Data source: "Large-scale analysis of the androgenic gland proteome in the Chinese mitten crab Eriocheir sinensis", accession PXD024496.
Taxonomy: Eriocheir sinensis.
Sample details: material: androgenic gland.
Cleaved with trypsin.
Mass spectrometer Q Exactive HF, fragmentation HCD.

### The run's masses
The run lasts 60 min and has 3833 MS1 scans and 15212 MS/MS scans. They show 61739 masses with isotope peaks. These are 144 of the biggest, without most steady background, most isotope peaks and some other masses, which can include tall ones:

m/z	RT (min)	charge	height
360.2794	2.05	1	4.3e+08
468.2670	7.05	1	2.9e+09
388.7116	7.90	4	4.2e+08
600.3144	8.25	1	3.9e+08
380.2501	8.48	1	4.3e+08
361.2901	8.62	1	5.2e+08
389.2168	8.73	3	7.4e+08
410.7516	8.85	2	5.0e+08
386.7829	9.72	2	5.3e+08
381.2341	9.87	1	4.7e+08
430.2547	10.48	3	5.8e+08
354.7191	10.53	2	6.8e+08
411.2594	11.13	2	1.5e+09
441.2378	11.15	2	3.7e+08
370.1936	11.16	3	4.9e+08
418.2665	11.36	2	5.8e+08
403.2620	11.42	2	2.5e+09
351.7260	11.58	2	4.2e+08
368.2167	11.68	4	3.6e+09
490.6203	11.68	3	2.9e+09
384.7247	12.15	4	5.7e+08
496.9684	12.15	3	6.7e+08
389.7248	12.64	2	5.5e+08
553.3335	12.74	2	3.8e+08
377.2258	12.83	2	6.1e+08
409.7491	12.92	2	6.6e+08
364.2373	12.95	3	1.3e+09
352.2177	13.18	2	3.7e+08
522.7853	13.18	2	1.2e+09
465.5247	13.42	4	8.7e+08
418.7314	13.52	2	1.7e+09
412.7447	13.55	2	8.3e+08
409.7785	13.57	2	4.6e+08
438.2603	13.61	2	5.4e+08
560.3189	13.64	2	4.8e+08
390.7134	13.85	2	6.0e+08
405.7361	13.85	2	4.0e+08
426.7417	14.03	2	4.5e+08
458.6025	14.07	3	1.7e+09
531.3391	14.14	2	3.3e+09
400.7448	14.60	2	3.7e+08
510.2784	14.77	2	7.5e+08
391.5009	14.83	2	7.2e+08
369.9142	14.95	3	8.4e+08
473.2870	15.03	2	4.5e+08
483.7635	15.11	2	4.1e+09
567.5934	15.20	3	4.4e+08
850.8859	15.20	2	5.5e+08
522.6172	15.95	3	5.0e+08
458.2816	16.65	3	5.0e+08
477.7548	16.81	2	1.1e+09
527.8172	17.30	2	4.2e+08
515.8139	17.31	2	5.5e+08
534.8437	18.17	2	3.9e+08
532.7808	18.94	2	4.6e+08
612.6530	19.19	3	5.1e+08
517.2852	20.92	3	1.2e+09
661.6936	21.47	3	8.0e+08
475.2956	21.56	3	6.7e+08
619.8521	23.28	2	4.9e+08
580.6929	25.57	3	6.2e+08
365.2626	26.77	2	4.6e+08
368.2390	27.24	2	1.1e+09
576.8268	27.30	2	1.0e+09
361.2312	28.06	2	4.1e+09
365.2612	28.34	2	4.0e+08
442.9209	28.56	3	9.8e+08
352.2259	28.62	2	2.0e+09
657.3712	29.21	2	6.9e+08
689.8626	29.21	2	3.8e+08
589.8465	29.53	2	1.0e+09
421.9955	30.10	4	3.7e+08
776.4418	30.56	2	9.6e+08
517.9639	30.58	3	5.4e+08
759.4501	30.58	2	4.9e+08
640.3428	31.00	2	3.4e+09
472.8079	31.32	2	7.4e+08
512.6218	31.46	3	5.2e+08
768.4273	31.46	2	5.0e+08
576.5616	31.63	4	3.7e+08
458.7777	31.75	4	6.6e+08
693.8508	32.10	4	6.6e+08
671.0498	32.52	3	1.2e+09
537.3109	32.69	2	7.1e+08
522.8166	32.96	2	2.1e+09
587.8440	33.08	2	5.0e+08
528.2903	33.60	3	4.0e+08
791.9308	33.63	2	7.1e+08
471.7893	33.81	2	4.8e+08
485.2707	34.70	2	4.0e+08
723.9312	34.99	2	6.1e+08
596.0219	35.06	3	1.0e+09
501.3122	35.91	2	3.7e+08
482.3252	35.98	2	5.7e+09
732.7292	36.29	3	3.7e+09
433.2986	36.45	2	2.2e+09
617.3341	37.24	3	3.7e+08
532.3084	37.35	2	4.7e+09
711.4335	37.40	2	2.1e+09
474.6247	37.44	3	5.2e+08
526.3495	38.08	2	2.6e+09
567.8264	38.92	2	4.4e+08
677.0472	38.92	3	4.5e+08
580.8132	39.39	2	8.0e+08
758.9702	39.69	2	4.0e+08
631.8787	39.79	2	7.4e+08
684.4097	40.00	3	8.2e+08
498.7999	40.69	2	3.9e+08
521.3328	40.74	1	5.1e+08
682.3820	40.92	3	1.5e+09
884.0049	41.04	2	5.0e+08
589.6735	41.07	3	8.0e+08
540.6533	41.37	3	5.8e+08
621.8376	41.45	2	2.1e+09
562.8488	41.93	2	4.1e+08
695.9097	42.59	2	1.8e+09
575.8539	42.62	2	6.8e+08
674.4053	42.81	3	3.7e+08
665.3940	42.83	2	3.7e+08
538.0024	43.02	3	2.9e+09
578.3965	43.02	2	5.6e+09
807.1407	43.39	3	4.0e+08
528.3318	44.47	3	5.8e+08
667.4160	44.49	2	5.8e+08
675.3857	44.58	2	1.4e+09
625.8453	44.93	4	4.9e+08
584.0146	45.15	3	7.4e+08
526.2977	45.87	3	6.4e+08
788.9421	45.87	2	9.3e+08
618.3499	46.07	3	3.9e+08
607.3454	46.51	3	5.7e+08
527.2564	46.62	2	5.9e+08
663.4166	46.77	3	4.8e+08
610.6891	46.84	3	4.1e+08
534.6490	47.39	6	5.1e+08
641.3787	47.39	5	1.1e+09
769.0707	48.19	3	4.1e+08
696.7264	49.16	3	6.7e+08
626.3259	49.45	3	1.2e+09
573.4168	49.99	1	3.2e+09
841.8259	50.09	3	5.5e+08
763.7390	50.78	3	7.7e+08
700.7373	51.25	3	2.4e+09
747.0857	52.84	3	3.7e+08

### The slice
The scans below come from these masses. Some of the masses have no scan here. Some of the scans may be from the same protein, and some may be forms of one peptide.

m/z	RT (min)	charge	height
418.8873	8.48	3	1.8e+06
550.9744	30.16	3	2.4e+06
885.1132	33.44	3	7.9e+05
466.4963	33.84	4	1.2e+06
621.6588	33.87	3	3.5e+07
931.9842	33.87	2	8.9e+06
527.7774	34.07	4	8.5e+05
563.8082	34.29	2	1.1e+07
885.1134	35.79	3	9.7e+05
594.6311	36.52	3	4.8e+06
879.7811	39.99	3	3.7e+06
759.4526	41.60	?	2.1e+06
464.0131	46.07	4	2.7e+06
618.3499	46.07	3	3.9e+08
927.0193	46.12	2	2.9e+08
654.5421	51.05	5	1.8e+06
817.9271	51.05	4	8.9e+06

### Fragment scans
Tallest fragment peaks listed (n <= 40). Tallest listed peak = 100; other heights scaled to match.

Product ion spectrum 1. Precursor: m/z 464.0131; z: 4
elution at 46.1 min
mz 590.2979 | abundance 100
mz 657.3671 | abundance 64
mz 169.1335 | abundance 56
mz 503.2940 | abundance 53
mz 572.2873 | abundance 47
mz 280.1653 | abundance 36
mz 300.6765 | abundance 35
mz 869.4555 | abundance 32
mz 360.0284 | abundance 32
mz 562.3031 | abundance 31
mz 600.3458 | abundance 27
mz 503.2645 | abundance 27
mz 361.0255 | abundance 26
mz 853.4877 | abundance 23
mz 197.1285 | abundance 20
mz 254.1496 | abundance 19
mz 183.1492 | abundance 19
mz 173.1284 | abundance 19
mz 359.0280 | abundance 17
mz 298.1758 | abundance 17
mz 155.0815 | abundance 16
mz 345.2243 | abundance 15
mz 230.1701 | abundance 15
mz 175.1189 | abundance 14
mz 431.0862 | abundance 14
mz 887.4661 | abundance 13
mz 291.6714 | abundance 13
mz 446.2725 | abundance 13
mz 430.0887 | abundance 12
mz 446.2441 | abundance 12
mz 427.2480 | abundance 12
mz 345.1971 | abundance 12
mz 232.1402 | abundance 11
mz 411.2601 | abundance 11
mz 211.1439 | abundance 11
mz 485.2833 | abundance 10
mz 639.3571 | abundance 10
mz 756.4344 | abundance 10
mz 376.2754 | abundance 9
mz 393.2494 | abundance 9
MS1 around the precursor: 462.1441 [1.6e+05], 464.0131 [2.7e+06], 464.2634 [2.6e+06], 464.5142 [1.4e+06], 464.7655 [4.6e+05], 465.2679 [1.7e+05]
Peak assignments: 175.1189 y1, 232.1402 y2, 345.2243 y3, 446.2725 y4, 503.2940 y5, 600.3458 y6, 300.6765 y6^2, 657.3671 y7, 756.4344 y8, 853.4877 y9, 427.2480 y9^2, 345.1971 b1, 446.2441 b2, 503.2645 b3, 590.2979 b4, 887.4661 b7, 485.2833 y5-H2O, 291.6714 y6-H2O^2, 639.3571 y7-H2O, 572.2873 b4-H2O, 869.4555 b7-H2O, 562.3031 a4, 155.0815 GP internal, 169.1335 PV-CO internal, 183.1492 PI-CO internal, 197.1285 PV internal, 211.1439 PI internal, 254.1496 PVG internal, 280.1653 SPI-H2O internal, 298.1758 SPI internal, 411.2601 PISI internal, 230.1701 intact tag
Sequence: (tmt)-DTGSPISIPVGPGTLGR
Estimated probability: 99%

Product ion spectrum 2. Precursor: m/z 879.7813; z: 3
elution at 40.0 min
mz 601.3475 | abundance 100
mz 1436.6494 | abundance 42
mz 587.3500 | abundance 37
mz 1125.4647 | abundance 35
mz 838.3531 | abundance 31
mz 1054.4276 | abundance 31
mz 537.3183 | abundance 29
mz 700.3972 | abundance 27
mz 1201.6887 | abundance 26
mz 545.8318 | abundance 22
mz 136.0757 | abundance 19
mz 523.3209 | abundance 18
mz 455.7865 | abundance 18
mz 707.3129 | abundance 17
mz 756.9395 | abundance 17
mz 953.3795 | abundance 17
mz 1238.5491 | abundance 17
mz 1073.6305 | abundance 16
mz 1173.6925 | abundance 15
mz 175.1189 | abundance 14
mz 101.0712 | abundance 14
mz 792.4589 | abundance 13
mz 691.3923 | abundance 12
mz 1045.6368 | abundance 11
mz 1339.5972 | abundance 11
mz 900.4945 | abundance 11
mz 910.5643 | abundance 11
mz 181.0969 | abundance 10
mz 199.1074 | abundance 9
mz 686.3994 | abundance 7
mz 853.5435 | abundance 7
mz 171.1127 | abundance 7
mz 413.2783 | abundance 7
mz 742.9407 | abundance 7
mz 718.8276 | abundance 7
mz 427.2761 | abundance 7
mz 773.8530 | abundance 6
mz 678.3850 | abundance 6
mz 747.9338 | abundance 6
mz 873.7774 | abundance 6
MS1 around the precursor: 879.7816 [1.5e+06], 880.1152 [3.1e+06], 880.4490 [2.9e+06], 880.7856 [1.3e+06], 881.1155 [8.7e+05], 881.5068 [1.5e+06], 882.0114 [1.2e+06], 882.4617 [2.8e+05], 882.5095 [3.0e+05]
Peak assignments: 175.1189 y1, 707.3129 y6, 838.3531 y7, 953.3795 y8, 1054.4276 y9, 1125.4647 y10, 1238.5491 y11, 1339.5972 y12, 1436.6494 y13, 718.8276 y13^2, 853.5435 b6, 427.2761 b6^2, 910.5643 b7, 455.7865 b7^2, 1073.6305 b8, 537.3183 b8^2, 1201.6887 b9, 601.3475 b9^2, 700.3972 b11^2, 756.9395 b12^2, 792.4589 b13^2, 900.4945 b15^2, 773.8530 y14-H2O^2, 691.3923 b11-H2O^2, 747.9338 b12-H2O^2, 1045.6368 a8, 1173.6925 a9, 873.7774 p-H2O^3, 171.1127 AV internal, 181.0969 PT-H2O internal, 199.1074 PT internal, 101.0712 imm Q, 136.0757 imm Y
Sequence: (tmt)-RIPSAVGYQPTLATDMGSMQER
Estimated probability: 99%

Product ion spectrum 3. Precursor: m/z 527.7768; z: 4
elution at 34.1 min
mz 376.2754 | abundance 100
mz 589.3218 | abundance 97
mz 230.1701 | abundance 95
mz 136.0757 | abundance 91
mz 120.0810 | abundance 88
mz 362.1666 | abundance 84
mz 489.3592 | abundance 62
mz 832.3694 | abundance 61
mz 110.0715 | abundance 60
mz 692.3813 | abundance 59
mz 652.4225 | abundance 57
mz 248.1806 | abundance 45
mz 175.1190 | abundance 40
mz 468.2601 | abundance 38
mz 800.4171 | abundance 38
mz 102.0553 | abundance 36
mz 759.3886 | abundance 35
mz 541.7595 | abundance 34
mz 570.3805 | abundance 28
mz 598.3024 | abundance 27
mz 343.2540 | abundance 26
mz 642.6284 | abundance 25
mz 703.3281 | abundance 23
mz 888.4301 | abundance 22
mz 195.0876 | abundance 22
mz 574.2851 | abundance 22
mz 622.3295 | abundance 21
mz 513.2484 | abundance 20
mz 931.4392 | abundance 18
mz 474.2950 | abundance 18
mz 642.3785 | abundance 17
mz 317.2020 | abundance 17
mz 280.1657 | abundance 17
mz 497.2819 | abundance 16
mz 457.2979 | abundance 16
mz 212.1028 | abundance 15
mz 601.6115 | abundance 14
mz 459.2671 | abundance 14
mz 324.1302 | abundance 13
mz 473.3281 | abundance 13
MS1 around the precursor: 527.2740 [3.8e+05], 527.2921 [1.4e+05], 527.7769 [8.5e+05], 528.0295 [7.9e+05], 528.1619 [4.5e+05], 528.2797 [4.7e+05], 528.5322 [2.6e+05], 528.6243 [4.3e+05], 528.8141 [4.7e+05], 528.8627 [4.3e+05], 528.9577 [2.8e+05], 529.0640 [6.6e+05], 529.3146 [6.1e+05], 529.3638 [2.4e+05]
Peak assignments: 175.1190 y1, 459.2671 y4, 622.3295 y5, 759.3886 y6, 888.4301 y7, 513.2484 y8^2, 541.7595 y9^2, 598.3024 y10^2, 343.2540 b1, 474.2950 b2, 589.3218 b3, 800.4171 b5, 324.1302 GHE internal, 102.0553 imm E, 110.0715 imm H, 136.0757 imm Y, 230.1701 intact tag
Sequence: (tmt)-IMDPNIIGHEHYNVAR
Estimated probability: 99%

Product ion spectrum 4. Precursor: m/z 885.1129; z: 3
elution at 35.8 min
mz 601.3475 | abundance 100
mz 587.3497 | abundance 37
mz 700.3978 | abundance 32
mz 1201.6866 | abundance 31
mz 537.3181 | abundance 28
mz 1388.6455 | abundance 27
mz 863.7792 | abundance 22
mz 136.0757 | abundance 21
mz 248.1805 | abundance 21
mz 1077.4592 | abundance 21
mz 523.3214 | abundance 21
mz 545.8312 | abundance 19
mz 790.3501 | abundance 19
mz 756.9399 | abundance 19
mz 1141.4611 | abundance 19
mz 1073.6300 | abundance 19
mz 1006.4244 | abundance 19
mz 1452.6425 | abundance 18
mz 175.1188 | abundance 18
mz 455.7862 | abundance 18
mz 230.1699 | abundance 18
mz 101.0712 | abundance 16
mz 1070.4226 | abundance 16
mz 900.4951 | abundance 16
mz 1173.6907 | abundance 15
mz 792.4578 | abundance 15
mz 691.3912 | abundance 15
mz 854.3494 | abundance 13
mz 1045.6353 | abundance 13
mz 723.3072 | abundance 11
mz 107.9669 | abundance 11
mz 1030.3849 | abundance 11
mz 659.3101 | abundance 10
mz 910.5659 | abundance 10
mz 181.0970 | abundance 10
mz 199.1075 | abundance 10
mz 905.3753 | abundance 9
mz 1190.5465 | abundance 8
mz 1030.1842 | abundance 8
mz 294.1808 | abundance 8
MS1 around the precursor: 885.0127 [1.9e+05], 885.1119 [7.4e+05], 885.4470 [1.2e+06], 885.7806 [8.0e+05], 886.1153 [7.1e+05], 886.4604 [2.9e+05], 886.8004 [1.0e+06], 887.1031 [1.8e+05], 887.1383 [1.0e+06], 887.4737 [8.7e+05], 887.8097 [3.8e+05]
Against scan 2, the neutral mass is about 15.99 Da heavier. The peaks in common include that scan's b8^2, b9, b9^2, b11^2, b12^2, b13^2, b15^2 and y1. Shifted by that mass: scan 2's y6 to 723.3072, y7 to 854.3494, y9 to 1070.4226, y10 to 1141.4611, y13 to 1452.6425.
Peak assignments: 175.1188 y1, 723.3072 y6, 854.3494 y7, 1070.4226 y9, 1141.4611 y10, 1452.6425 y13, 910.5659 b7, 455.7862 b7^2, 1073.6300 b8, 537.3181 b8^2, 1201.6866 b9, 601.3475 b9^2, 700.3978 b11^2, 756.9399 b12^2, 792.4578 b13^2, 900.4951 b15^2, 659.3101 y6-CH4SO, 790.3501 y7-CH4SO, 905.3753 y8-CH4SO, 1006.4244 y9-CH4SO, 1077.4592 y10-CH4SO, 1190.5465 y11-CH4SO, 1388.6455 y13-CH4SO, 691.3912 b11-H2O^2, 1045.6353 a8, 1173.6907 a9, 863.7792 p-CH4SO^3, 181.0970 PT-H2O internal, 199.1075 PT internal, 101.0712 imm Q, 136.0757 imm Y, 230.1699 intact tag
Sequence: (tmt)-RIPSAVGYQPTLATDMGSM(ox)QER
Estimated probability: 85%

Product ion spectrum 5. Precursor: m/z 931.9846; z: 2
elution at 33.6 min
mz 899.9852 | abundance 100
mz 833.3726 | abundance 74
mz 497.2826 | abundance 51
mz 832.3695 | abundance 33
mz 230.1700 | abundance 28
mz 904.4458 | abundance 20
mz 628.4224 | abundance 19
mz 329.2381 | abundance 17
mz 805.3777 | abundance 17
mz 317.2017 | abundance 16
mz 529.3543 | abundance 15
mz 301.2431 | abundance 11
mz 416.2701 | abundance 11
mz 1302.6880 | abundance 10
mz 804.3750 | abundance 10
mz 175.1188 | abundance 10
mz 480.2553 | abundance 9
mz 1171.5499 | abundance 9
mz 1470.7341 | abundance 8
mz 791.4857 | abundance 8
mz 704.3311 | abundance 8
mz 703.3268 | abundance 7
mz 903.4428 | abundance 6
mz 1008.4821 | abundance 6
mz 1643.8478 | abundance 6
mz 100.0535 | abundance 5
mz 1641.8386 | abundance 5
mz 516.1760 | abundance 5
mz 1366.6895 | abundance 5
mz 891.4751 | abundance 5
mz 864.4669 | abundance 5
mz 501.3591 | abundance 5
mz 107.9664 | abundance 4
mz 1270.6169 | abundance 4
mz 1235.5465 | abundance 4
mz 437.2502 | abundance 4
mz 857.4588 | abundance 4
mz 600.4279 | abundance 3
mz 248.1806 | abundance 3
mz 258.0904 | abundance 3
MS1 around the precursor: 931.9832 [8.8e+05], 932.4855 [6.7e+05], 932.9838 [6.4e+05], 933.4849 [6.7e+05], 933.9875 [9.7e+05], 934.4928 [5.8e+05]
Peak assignments: 175.1188 y1, 497.2826 y5, 1235.5465 y11, 329.2381 b1, 416.2701 b2, 529.3543 b3, 628.4224 b4, 791.4857 b5, 1366.6895 b10, 480.2553 y5-NH3, 1008.4821 y10-CH4SO, 1171.5499 y11-CH4SO, 1270.6169 y12-CH4SO, 1470.7341 y14-CH4SO, 1302.6880 b10-CH4SO, 301.2431 a1, 501.3591 a3, 600.4279 a4, 899.9852 p-CH4SO^2, 230.1700 intact tag
Sequence: (tmt)-VSLVYGQM(ox)NEPPGAR
Estimated probability: 99%

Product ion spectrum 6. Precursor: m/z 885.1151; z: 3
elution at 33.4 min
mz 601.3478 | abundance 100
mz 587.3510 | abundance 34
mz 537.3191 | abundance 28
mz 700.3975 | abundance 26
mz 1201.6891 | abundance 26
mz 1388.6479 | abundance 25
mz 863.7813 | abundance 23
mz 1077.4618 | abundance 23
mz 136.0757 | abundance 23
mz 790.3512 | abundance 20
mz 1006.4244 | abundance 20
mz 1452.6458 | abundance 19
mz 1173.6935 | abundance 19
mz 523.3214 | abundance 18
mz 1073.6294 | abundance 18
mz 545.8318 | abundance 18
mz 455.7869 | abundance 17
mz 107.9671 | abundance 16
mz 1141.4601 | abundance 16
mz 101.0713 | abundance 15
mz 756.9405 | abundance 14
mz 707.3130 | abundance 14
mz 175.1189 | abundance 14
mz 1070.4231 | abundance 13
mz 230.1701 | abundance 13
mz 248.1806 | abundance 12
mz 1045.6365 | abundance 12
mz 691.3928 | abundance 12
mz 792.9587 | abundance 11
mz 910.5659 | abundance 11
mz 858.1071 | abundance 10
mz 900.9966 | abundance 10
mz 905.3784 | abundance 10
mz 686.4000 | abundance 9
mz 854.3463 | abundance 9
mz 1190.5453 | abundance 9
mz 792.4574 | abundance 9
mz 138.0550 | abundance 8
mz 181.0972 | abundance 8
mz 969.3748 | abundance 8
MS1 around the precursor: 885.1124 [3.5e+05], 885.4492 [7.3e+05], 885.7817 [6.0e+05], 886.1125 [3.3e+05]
Same precursor as scan 4, but 2 min earlier. A modification may sit on another residue here, which would move the fragments between the two sites. Recurring here: that scan's b11^2, b12^2, b13^2, y1, y7, y9, y10 and y13.
Peak assignments: 175.1189 y1, 707.3130 y6, 854.3463 y7, 969.3748 y8, 1070.4231 y9, 1141.4601 y10, 1452.6458 y13, 910.5659 b7, 455.7869 b7^2, 1073.6294 b8, 537.3191 b8^2, 1201.6891 b9, 601.3478 b9^2, 700.3975 b11^2, 756.9405 b12^2, 792.4574 b13^2, 790.3512 y7-CH4SO, 905.3784 y8-CH4SO, 1006.4244 y9-CH4SO, 1077.4618 y10-CH4SO, 1190.5453 y11-CH4SO, 1388.6479 y13-CH4SO, 691.3928 b11-H2O^2, 1045.6365 a8, 1173.6935 a9, 863.7813 p-CH4SO^3, 101.0713 imm Q, 136.0757 imm Y, 230.1701 intact tag, 792.9587 b13^2+i
Sequence: (tmt)-RIPSAVGYQPTLATDM(ox)GSMQER
Estimated probability: 70%
Not ruled out: (tmt)-RIPSAVGYQPTLATDMGSM(ox)QER 20%
Same sequence; the site is what is uncertain.

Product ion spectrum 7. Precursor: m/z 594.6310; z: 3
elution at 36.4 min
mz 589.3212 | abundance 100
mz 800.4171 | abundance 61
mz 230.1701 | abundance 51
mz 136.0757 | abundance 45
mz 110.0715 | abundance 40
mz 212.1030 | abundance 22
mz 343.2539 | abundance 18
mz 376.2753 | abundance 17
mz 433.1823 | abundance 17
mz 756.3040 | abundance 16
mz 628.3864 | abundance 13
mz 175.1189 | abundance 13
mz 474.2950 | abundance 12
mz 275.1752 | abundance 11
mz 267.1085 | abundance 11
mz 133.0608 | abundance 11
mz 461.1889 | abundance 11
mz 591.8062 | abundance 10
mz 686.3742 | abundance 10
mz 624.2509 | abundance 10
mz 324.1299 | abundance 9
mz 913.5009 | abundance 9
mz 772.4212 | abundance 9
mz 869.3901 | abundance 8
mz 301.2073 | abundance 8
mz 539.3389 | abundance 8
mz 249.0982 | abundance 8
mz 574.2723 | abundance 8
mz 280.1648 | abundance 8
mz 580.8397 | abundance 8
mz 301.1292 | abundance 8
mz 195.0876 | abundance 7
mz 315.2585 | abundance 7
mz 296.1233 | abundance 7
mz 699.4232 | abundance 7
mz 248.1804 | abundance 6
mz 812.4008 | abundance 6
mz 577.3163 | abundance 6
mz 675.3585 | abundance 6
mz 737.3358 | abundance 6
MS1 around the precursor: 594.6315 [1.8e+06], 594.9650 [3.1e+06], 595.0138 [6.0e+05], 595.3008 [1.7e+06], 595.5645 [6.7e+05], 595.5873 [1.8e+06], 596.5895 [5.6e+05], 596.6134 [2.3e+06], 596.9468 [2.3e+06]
Against scan 3, the neutral mass is about 326.21 Da lighter. Recurring here: that scan's b1, b2, b3 and b5. Shifted by that mass: scan 3's y4 to 133.0608 (y1 here), y5 to 296.1233 (y2 here), y6 to 433.1823 (y3 here).
Peak assignments: 133.0608 y1, 296.1233 y2, 433.1823 y3, 756.3040 y6, 869.3901 y7, 343.2539 b1, 474.2950 b2, 589.3212 b3, 686.3742 b4, 800.4171 b5, 913.5009 b6, 675.3585 b10^2, 315.2585 a1, 772.4212 a5, 195.0876 GH internal, 212.1030 PN internal, 249.0982 HE-H2O internal, 267.1085 HE internal, 301.1292 HY internal, 324.1299 GHE internal, 461.1889 GHEH internal, 110.0715 imm H, 136.0757 imm Y, 230.1701 intact tag
Sequence: (tmt)-IMDPNIIGHEHYN
Estimated probability: 99%

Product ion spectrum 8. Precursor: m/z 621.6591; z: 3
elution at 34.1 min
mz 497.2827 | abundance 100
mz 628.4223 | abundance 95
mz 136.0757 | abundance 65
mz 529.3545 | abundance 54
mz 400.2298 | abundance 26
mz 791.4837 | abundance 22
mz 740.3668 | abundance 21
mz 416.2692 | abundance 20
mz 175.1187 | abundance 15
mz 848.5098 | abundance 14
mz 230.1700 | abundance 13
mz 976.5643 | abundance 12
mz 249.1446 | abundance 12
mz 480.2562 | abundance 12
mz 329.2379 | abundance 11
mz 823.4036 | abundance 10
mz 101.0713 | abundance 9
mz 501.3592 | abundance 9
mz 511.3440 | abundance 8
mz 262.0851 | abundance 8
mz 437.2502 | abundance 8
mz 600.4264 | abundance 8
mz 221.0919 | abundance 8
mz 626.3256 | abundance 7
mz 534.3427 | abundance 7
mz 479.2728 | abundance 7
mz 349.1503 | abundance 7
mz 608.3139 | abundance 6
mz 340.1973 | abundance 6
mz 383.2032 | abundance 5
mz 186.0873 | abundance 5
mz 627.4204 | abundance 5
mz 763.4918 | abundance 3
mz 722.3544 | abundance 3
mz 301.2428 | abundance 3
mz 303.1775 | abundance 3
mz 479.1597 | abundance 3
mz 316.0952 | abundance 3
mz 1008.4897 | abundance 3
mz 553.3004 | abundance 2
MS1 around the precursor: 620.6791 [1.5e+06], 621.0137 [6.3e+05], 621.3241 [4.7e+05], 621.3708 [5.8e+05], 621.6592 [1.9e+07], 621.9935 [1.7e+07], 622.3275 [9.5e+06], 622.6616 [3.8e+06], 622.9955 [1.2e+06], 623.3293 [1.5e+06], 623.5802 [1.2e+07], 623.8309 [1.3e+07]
Same neutral mass as scan 5, at another charge. Recurring here: scan 5's b1, b2, b3, b4, b5, y1 and y5.
Peak assignments: 175.1187 y1, 303.1775 y3, 400.2298 y4, 497.2827 y5, 249.1446 y5^2, 626.3256 y6, 740.3668 y7, 329.2379 b1, 416.2692 b2, 529.3545 b3, 628.4223 b4, 791.4837 b5, 848.5098 b6, 976.5643 b7, 383.2032 y4-NH3, 480.2562 y5-NH3, 608.3139 y6-H2O, 722.3544 y7-H2O, 823.4036 y8-CH4SO, 1008.4897 y10-CH4SO, 511.3440 b3-H2O, 301.2428 a1, 501.3592 a3, 600.4264 a4, 763.4918 a5, 186.0873 GQ internal, 221.0919 YG internal, 262.0851 M(ox)N internal, 349.1503 YGQ internal, 101.0713 imm Q, 136.0757 imm Y, 230.1700 intact tag
Sequence: (tmt)-VSLVYGQM(ox)NEPPGAR
Estimated probability: 99%

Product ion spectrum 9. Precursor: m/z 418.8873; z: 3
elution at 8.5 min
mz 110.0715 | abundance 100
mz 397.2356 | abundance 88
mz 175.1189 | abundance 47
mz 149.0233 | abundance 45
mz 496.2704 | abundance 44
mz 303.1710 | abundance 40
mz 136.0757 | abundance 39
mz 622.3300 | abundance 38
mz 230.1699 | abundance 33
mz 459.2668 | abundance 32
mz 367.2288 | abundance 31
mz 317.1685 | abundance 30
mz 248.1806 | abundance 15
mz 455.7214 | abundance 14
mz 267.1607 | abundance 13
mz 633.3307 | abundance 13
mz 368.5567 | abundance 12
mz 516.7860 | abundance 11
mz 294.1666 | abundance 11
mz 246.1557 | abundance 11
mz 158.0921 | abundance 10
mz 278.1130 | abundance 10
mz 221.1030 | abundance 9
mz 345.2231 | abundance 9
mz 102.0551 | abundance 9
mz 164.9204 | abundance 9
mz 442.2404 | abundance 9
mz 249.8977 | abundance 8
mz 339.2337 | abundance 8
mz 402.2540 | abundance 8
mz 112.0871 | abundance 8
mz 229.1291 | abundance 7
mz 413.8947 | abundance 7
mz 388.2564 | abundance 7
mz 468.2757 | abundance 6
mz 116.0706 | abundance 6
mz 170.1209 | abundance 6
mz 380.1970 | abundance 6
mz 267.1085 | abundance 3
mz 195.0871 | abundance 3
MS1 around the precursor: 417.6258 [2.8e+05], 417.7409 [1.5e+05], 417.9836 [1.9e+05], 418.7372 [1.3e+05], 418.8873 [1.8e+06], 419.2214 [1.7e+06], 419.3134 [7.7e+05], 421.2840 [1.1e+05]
Compared with scan 3, the neutral mass is about 853.44 Da lighter. The peaks in common include that scan's y1, y4 and y5.
Peak assignments: 175.1189 y1, 246.1557 y2, 345.2231 y3, 459.2668 y4, 622.3300 y5, 380.1970 y6^2, 367.2288 b1, 496.2704 b2, 633.3307 b3, 317.1685 b3^2, 455.7214 b5^2, 158.0921 y1-NH3, 229.1291 y2-NH3, 442.2404 y4-NH3, 339.2337 a1, 468.2757 a2, 267.1085 EH internal, 278.1130 YN internal, 102.0551 imm E, 110.0715 imm H, 112.0871 imm R-NH3, 136.0757 imm Y, 230.1699 intact tag
Sequence: (tmt)-HEHYNVAR
Estimated probability: 99%

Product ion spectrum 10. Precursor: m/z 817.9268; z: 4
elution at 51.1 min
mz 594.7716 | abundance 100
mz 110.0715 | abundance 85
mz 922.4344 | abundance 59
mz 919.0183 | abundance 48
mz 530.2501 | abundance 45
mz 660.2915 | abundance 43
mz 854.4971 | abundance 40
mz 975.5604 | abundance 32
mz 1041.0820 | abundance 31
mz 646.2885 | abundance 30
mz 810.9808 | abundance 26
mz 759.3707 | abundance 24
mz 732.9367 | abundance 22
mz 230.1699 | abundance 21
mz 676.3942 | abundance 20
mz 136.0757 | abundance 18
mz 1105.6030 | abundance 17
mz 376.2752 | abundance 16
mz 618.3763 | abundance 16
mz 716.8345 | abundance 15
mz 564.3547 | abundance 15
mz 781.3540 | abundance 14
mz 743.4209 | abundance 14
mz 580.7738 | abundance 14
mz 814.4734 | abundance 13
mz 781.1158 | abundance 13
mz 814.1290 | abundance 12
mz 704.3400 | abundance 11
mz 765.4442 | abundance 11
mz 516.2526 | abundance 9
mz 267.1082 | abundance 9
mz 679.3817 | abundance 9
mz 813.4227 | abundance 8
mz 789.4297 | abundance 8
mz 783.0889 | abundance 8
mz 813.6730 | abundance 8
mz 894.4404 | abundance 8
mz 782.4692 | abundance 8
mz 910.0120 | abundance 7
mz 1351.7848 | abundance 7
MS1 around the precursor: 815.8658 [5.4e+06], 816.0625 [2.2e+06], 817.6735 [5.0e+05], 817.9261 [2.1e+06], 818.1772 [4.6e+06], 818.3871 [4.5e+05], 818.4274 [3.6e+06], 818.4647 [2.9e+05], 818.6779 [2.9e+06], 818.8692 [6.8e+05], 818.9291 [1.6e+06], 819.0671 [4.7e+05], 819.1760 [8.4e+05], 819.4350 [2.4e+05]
Peak assignments: 376.2752 y1, 564.3547 y3, 679.3817 y4, 1351.7848 y8, 676.3942 y8^2, 732.9367 y9^2, 782.4692 y10^2, 810.9808 y11^2, 854.4971 y12^2, 919.0183 y13^2, 975.5604 y14^2, 1041.0820 y15^2, 1105.6030 y16^2, 783.0889 y17^3, 646.2885 b4, 759.3707 b5, 922.4344 b6, 530.2501 b7^2, 594.7716 b8^2, 660.2915 b9^2, 716.8345 b10^2, 781.3540 b11^2, 910.0120 y13-H2O^2, 894.4404 a6, 813.4227 p-H2O^4, 813.6730 p-NH3^4, 267.1082 HE internal, 110.0715 imm H, 136.0757 imm Y, 230.1699 intact tag
Sequence: (tmt)-EGN(deam)DLYHEMIESGVISLK(tmt)DDTSK(tmt)
Estimated probability: 95%

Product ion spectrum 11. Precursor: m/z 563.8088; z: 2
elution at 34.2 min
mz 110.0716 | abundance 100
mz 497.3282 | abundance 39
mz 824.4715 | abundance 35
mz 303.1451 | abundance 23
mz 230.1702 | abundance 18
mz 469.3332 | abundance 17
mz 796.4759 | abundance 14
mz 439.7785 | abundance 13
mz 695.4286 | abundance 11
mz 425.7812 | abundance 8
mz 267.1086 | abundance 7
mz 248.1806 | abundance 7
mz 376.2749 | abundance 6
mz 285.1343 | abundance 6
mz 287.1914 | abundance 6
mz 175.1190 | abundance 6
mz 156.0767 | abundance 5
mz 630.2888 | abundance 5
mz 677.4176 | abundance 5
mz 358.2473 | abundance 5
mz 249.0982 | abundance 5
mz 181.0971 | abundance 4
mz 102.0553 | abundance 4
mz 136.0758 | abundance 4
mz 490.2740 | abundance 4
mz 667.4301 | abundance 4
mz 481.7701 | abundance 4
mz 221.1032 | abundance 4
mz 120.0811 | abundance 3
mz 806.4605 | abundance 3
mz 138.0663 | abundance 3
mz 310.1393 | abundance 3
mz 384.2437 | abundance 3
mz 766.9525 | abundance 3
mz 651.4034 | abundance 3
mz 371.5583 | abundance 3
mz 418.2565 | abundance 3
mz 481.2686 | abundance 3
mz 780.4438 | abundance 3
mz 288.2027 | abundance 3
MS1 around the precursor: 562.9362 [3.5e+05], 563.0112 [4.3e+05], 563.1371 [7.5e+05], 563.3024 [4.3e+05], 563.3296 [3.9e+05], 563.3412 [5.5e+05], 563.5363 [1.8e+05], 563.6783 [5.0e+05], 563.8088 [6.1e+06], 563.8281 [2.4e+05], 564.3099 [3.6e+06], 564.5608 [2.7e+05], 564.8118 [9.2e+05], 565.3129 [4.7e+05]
Peak assignments: 303.1451 y2, 630.2888 y5, 287.1914 b1, 384.2437 b2, 497.3282 b3, 695.4286 b5, 824.4715 b6, 481.2686 b7^2, 285.1343 y2-H2O, 677.4176 b5-H2O, 806.4605 b6-H2O, 469.3332 a3, 667.4301 a5, 796.4759 a6, 249.0982 EH-H2O internal, 267.1086 EH internal, 102.0553 imm E, 110.0716 imm H, 120.0811 imm F, 230.1702 intact tag
Sequence: (tmt)-GPIPTEHF
Estimated probability: 99%

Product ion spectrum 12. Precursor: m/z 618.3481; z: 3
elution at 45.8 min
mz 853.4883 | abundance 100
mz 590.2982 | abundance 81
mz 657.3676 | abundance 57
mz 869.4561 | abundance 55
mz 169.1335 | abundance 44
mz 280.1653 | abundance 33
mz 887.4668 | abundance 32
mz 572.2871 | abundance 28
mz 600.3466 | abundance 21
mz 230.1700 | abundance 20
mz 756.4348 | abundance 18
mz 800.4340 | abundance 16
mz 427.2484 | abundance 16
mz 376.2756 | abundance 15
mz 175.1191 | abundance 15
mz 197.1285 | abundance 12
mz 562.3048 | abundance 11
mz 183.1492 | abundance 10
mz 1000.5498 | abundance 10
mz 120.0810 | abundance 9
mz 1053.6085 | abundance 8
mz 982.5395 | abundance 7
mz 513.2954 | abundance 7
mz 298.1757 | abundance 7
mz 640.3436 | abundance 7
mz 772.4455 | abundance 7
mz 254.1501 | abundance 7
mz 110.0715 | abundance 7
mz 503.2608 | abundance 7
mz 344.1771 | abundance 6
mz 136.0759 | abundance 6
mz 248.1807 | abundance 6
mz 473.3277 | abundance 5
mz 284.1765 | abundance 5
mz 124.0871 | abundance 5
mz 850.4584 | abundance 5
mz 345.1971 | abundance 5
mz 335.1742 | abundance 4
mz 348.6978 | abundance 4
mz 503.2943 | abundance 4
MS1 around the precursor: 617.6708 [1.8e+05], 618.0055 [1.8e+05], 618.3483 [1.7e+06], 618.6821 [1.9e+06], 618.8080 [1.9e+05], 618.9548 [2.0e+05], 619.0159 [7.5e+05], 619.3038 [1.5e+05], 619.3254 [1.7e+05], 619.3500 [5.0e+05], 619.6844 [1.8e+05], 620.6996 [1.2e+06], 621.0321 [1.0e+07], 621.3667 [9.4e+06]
The same neutral mass as scan 1, at another charge and at about the same time. Recurring here: that scan's b7, y1, y5, y6, y7, y8, y9 and y9^2.
Peak assignments: 175.1191 y1, 503.2943 y5, 600.3466 y6, 657.3676 y7, 756.4348 y8, 853.4883 y9, 427.2484 y9^2, 1053.6085 y11, 345.1971 b1, 503.2608 b3, 590.2982 b4, 800.4340 b6, 887.4668 b7, 1000.5498 b8, 640.3436 y7-NH3, 572.2871 b4-H2O, 869.4561 b7-H2O, 982.5395 b8-H2O, 562.3048 a4, 772.4455 a6, 169.1335 PV-CO internal, 197.1285 PV internal, 254.1501 PVG internal, 280.1653 SPI-H2O internal, 298.1757 SPI internal, 230.1700 intact tag
Sequence: (tmt)-DTGSPISIPVGPGTLGR
Estimated probability: 99%

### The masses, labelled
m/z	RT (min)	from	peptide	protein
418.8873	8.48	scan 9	(tmt)-HEHYNVAR	ATPase
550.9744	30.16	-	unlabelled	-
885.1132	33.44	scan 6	(tmt)-RIPSAVGYQPTLATDM(ox)GSMQER (site uncertain)	ATPase
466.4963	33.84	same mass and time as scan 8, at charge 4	(tmt)-VSLVYGQM(ox)NEPPGAR	ATPase
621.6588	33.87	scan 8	(tmt)-VSLVYGQM(ox)NEPPGAR	ATPase
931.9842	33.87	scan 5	(tmt)-VSLVYGQM(ox)NEPPGAR	ATPase
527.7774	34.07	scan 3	(tmt)-IMDPNIIGHEHYNVAR	ATPase
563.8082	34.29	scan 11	(tmt)-GPIPTEHF	ATPase
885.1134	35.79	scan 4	(tmt)-RIPSAVGYQPTLATDMGSM(ox)QER	ATPase
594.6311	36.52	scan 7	(tmt)-IMDPNIIGHEHYN	ATPase
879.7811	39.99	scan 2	(tmt)-RIPSAVGYQPTLATDMGSMQER	ATPase
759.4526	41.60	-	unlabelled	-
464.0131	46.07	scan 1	(tmt)-DTGSPISIPVGPGTLGR	ATPase
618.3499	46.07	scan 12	(tmt)-DTGSPISIPVGPGTLGR	ATPase
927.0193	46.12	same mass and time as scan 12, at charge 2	(tmt)-DTGSPISIPVGPGTLGR	ATPase
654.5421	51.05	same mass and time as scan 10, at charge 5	(tmt)-EGN(deam)DLYHEMIESGVISLK(tmt)DDTSK(tmt)	ATPase
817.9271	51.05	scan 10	(tmt)-EGN(deam)DLYHEMIESGVISLK(tmt)DDTSK(tmt)	ATPase

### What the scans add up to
- Scans 1, 2, 3, 4, 5, 6, 7, 8, 9, 10, 11 and 12: 8 peptides of ATP synthase subunit beta (ATPase, A0AAF0Z413, Eriocheir sinensis). These scans cover residues 124-140, 153-160, 239-276, 321-342 and 404-419 of its 525 residues.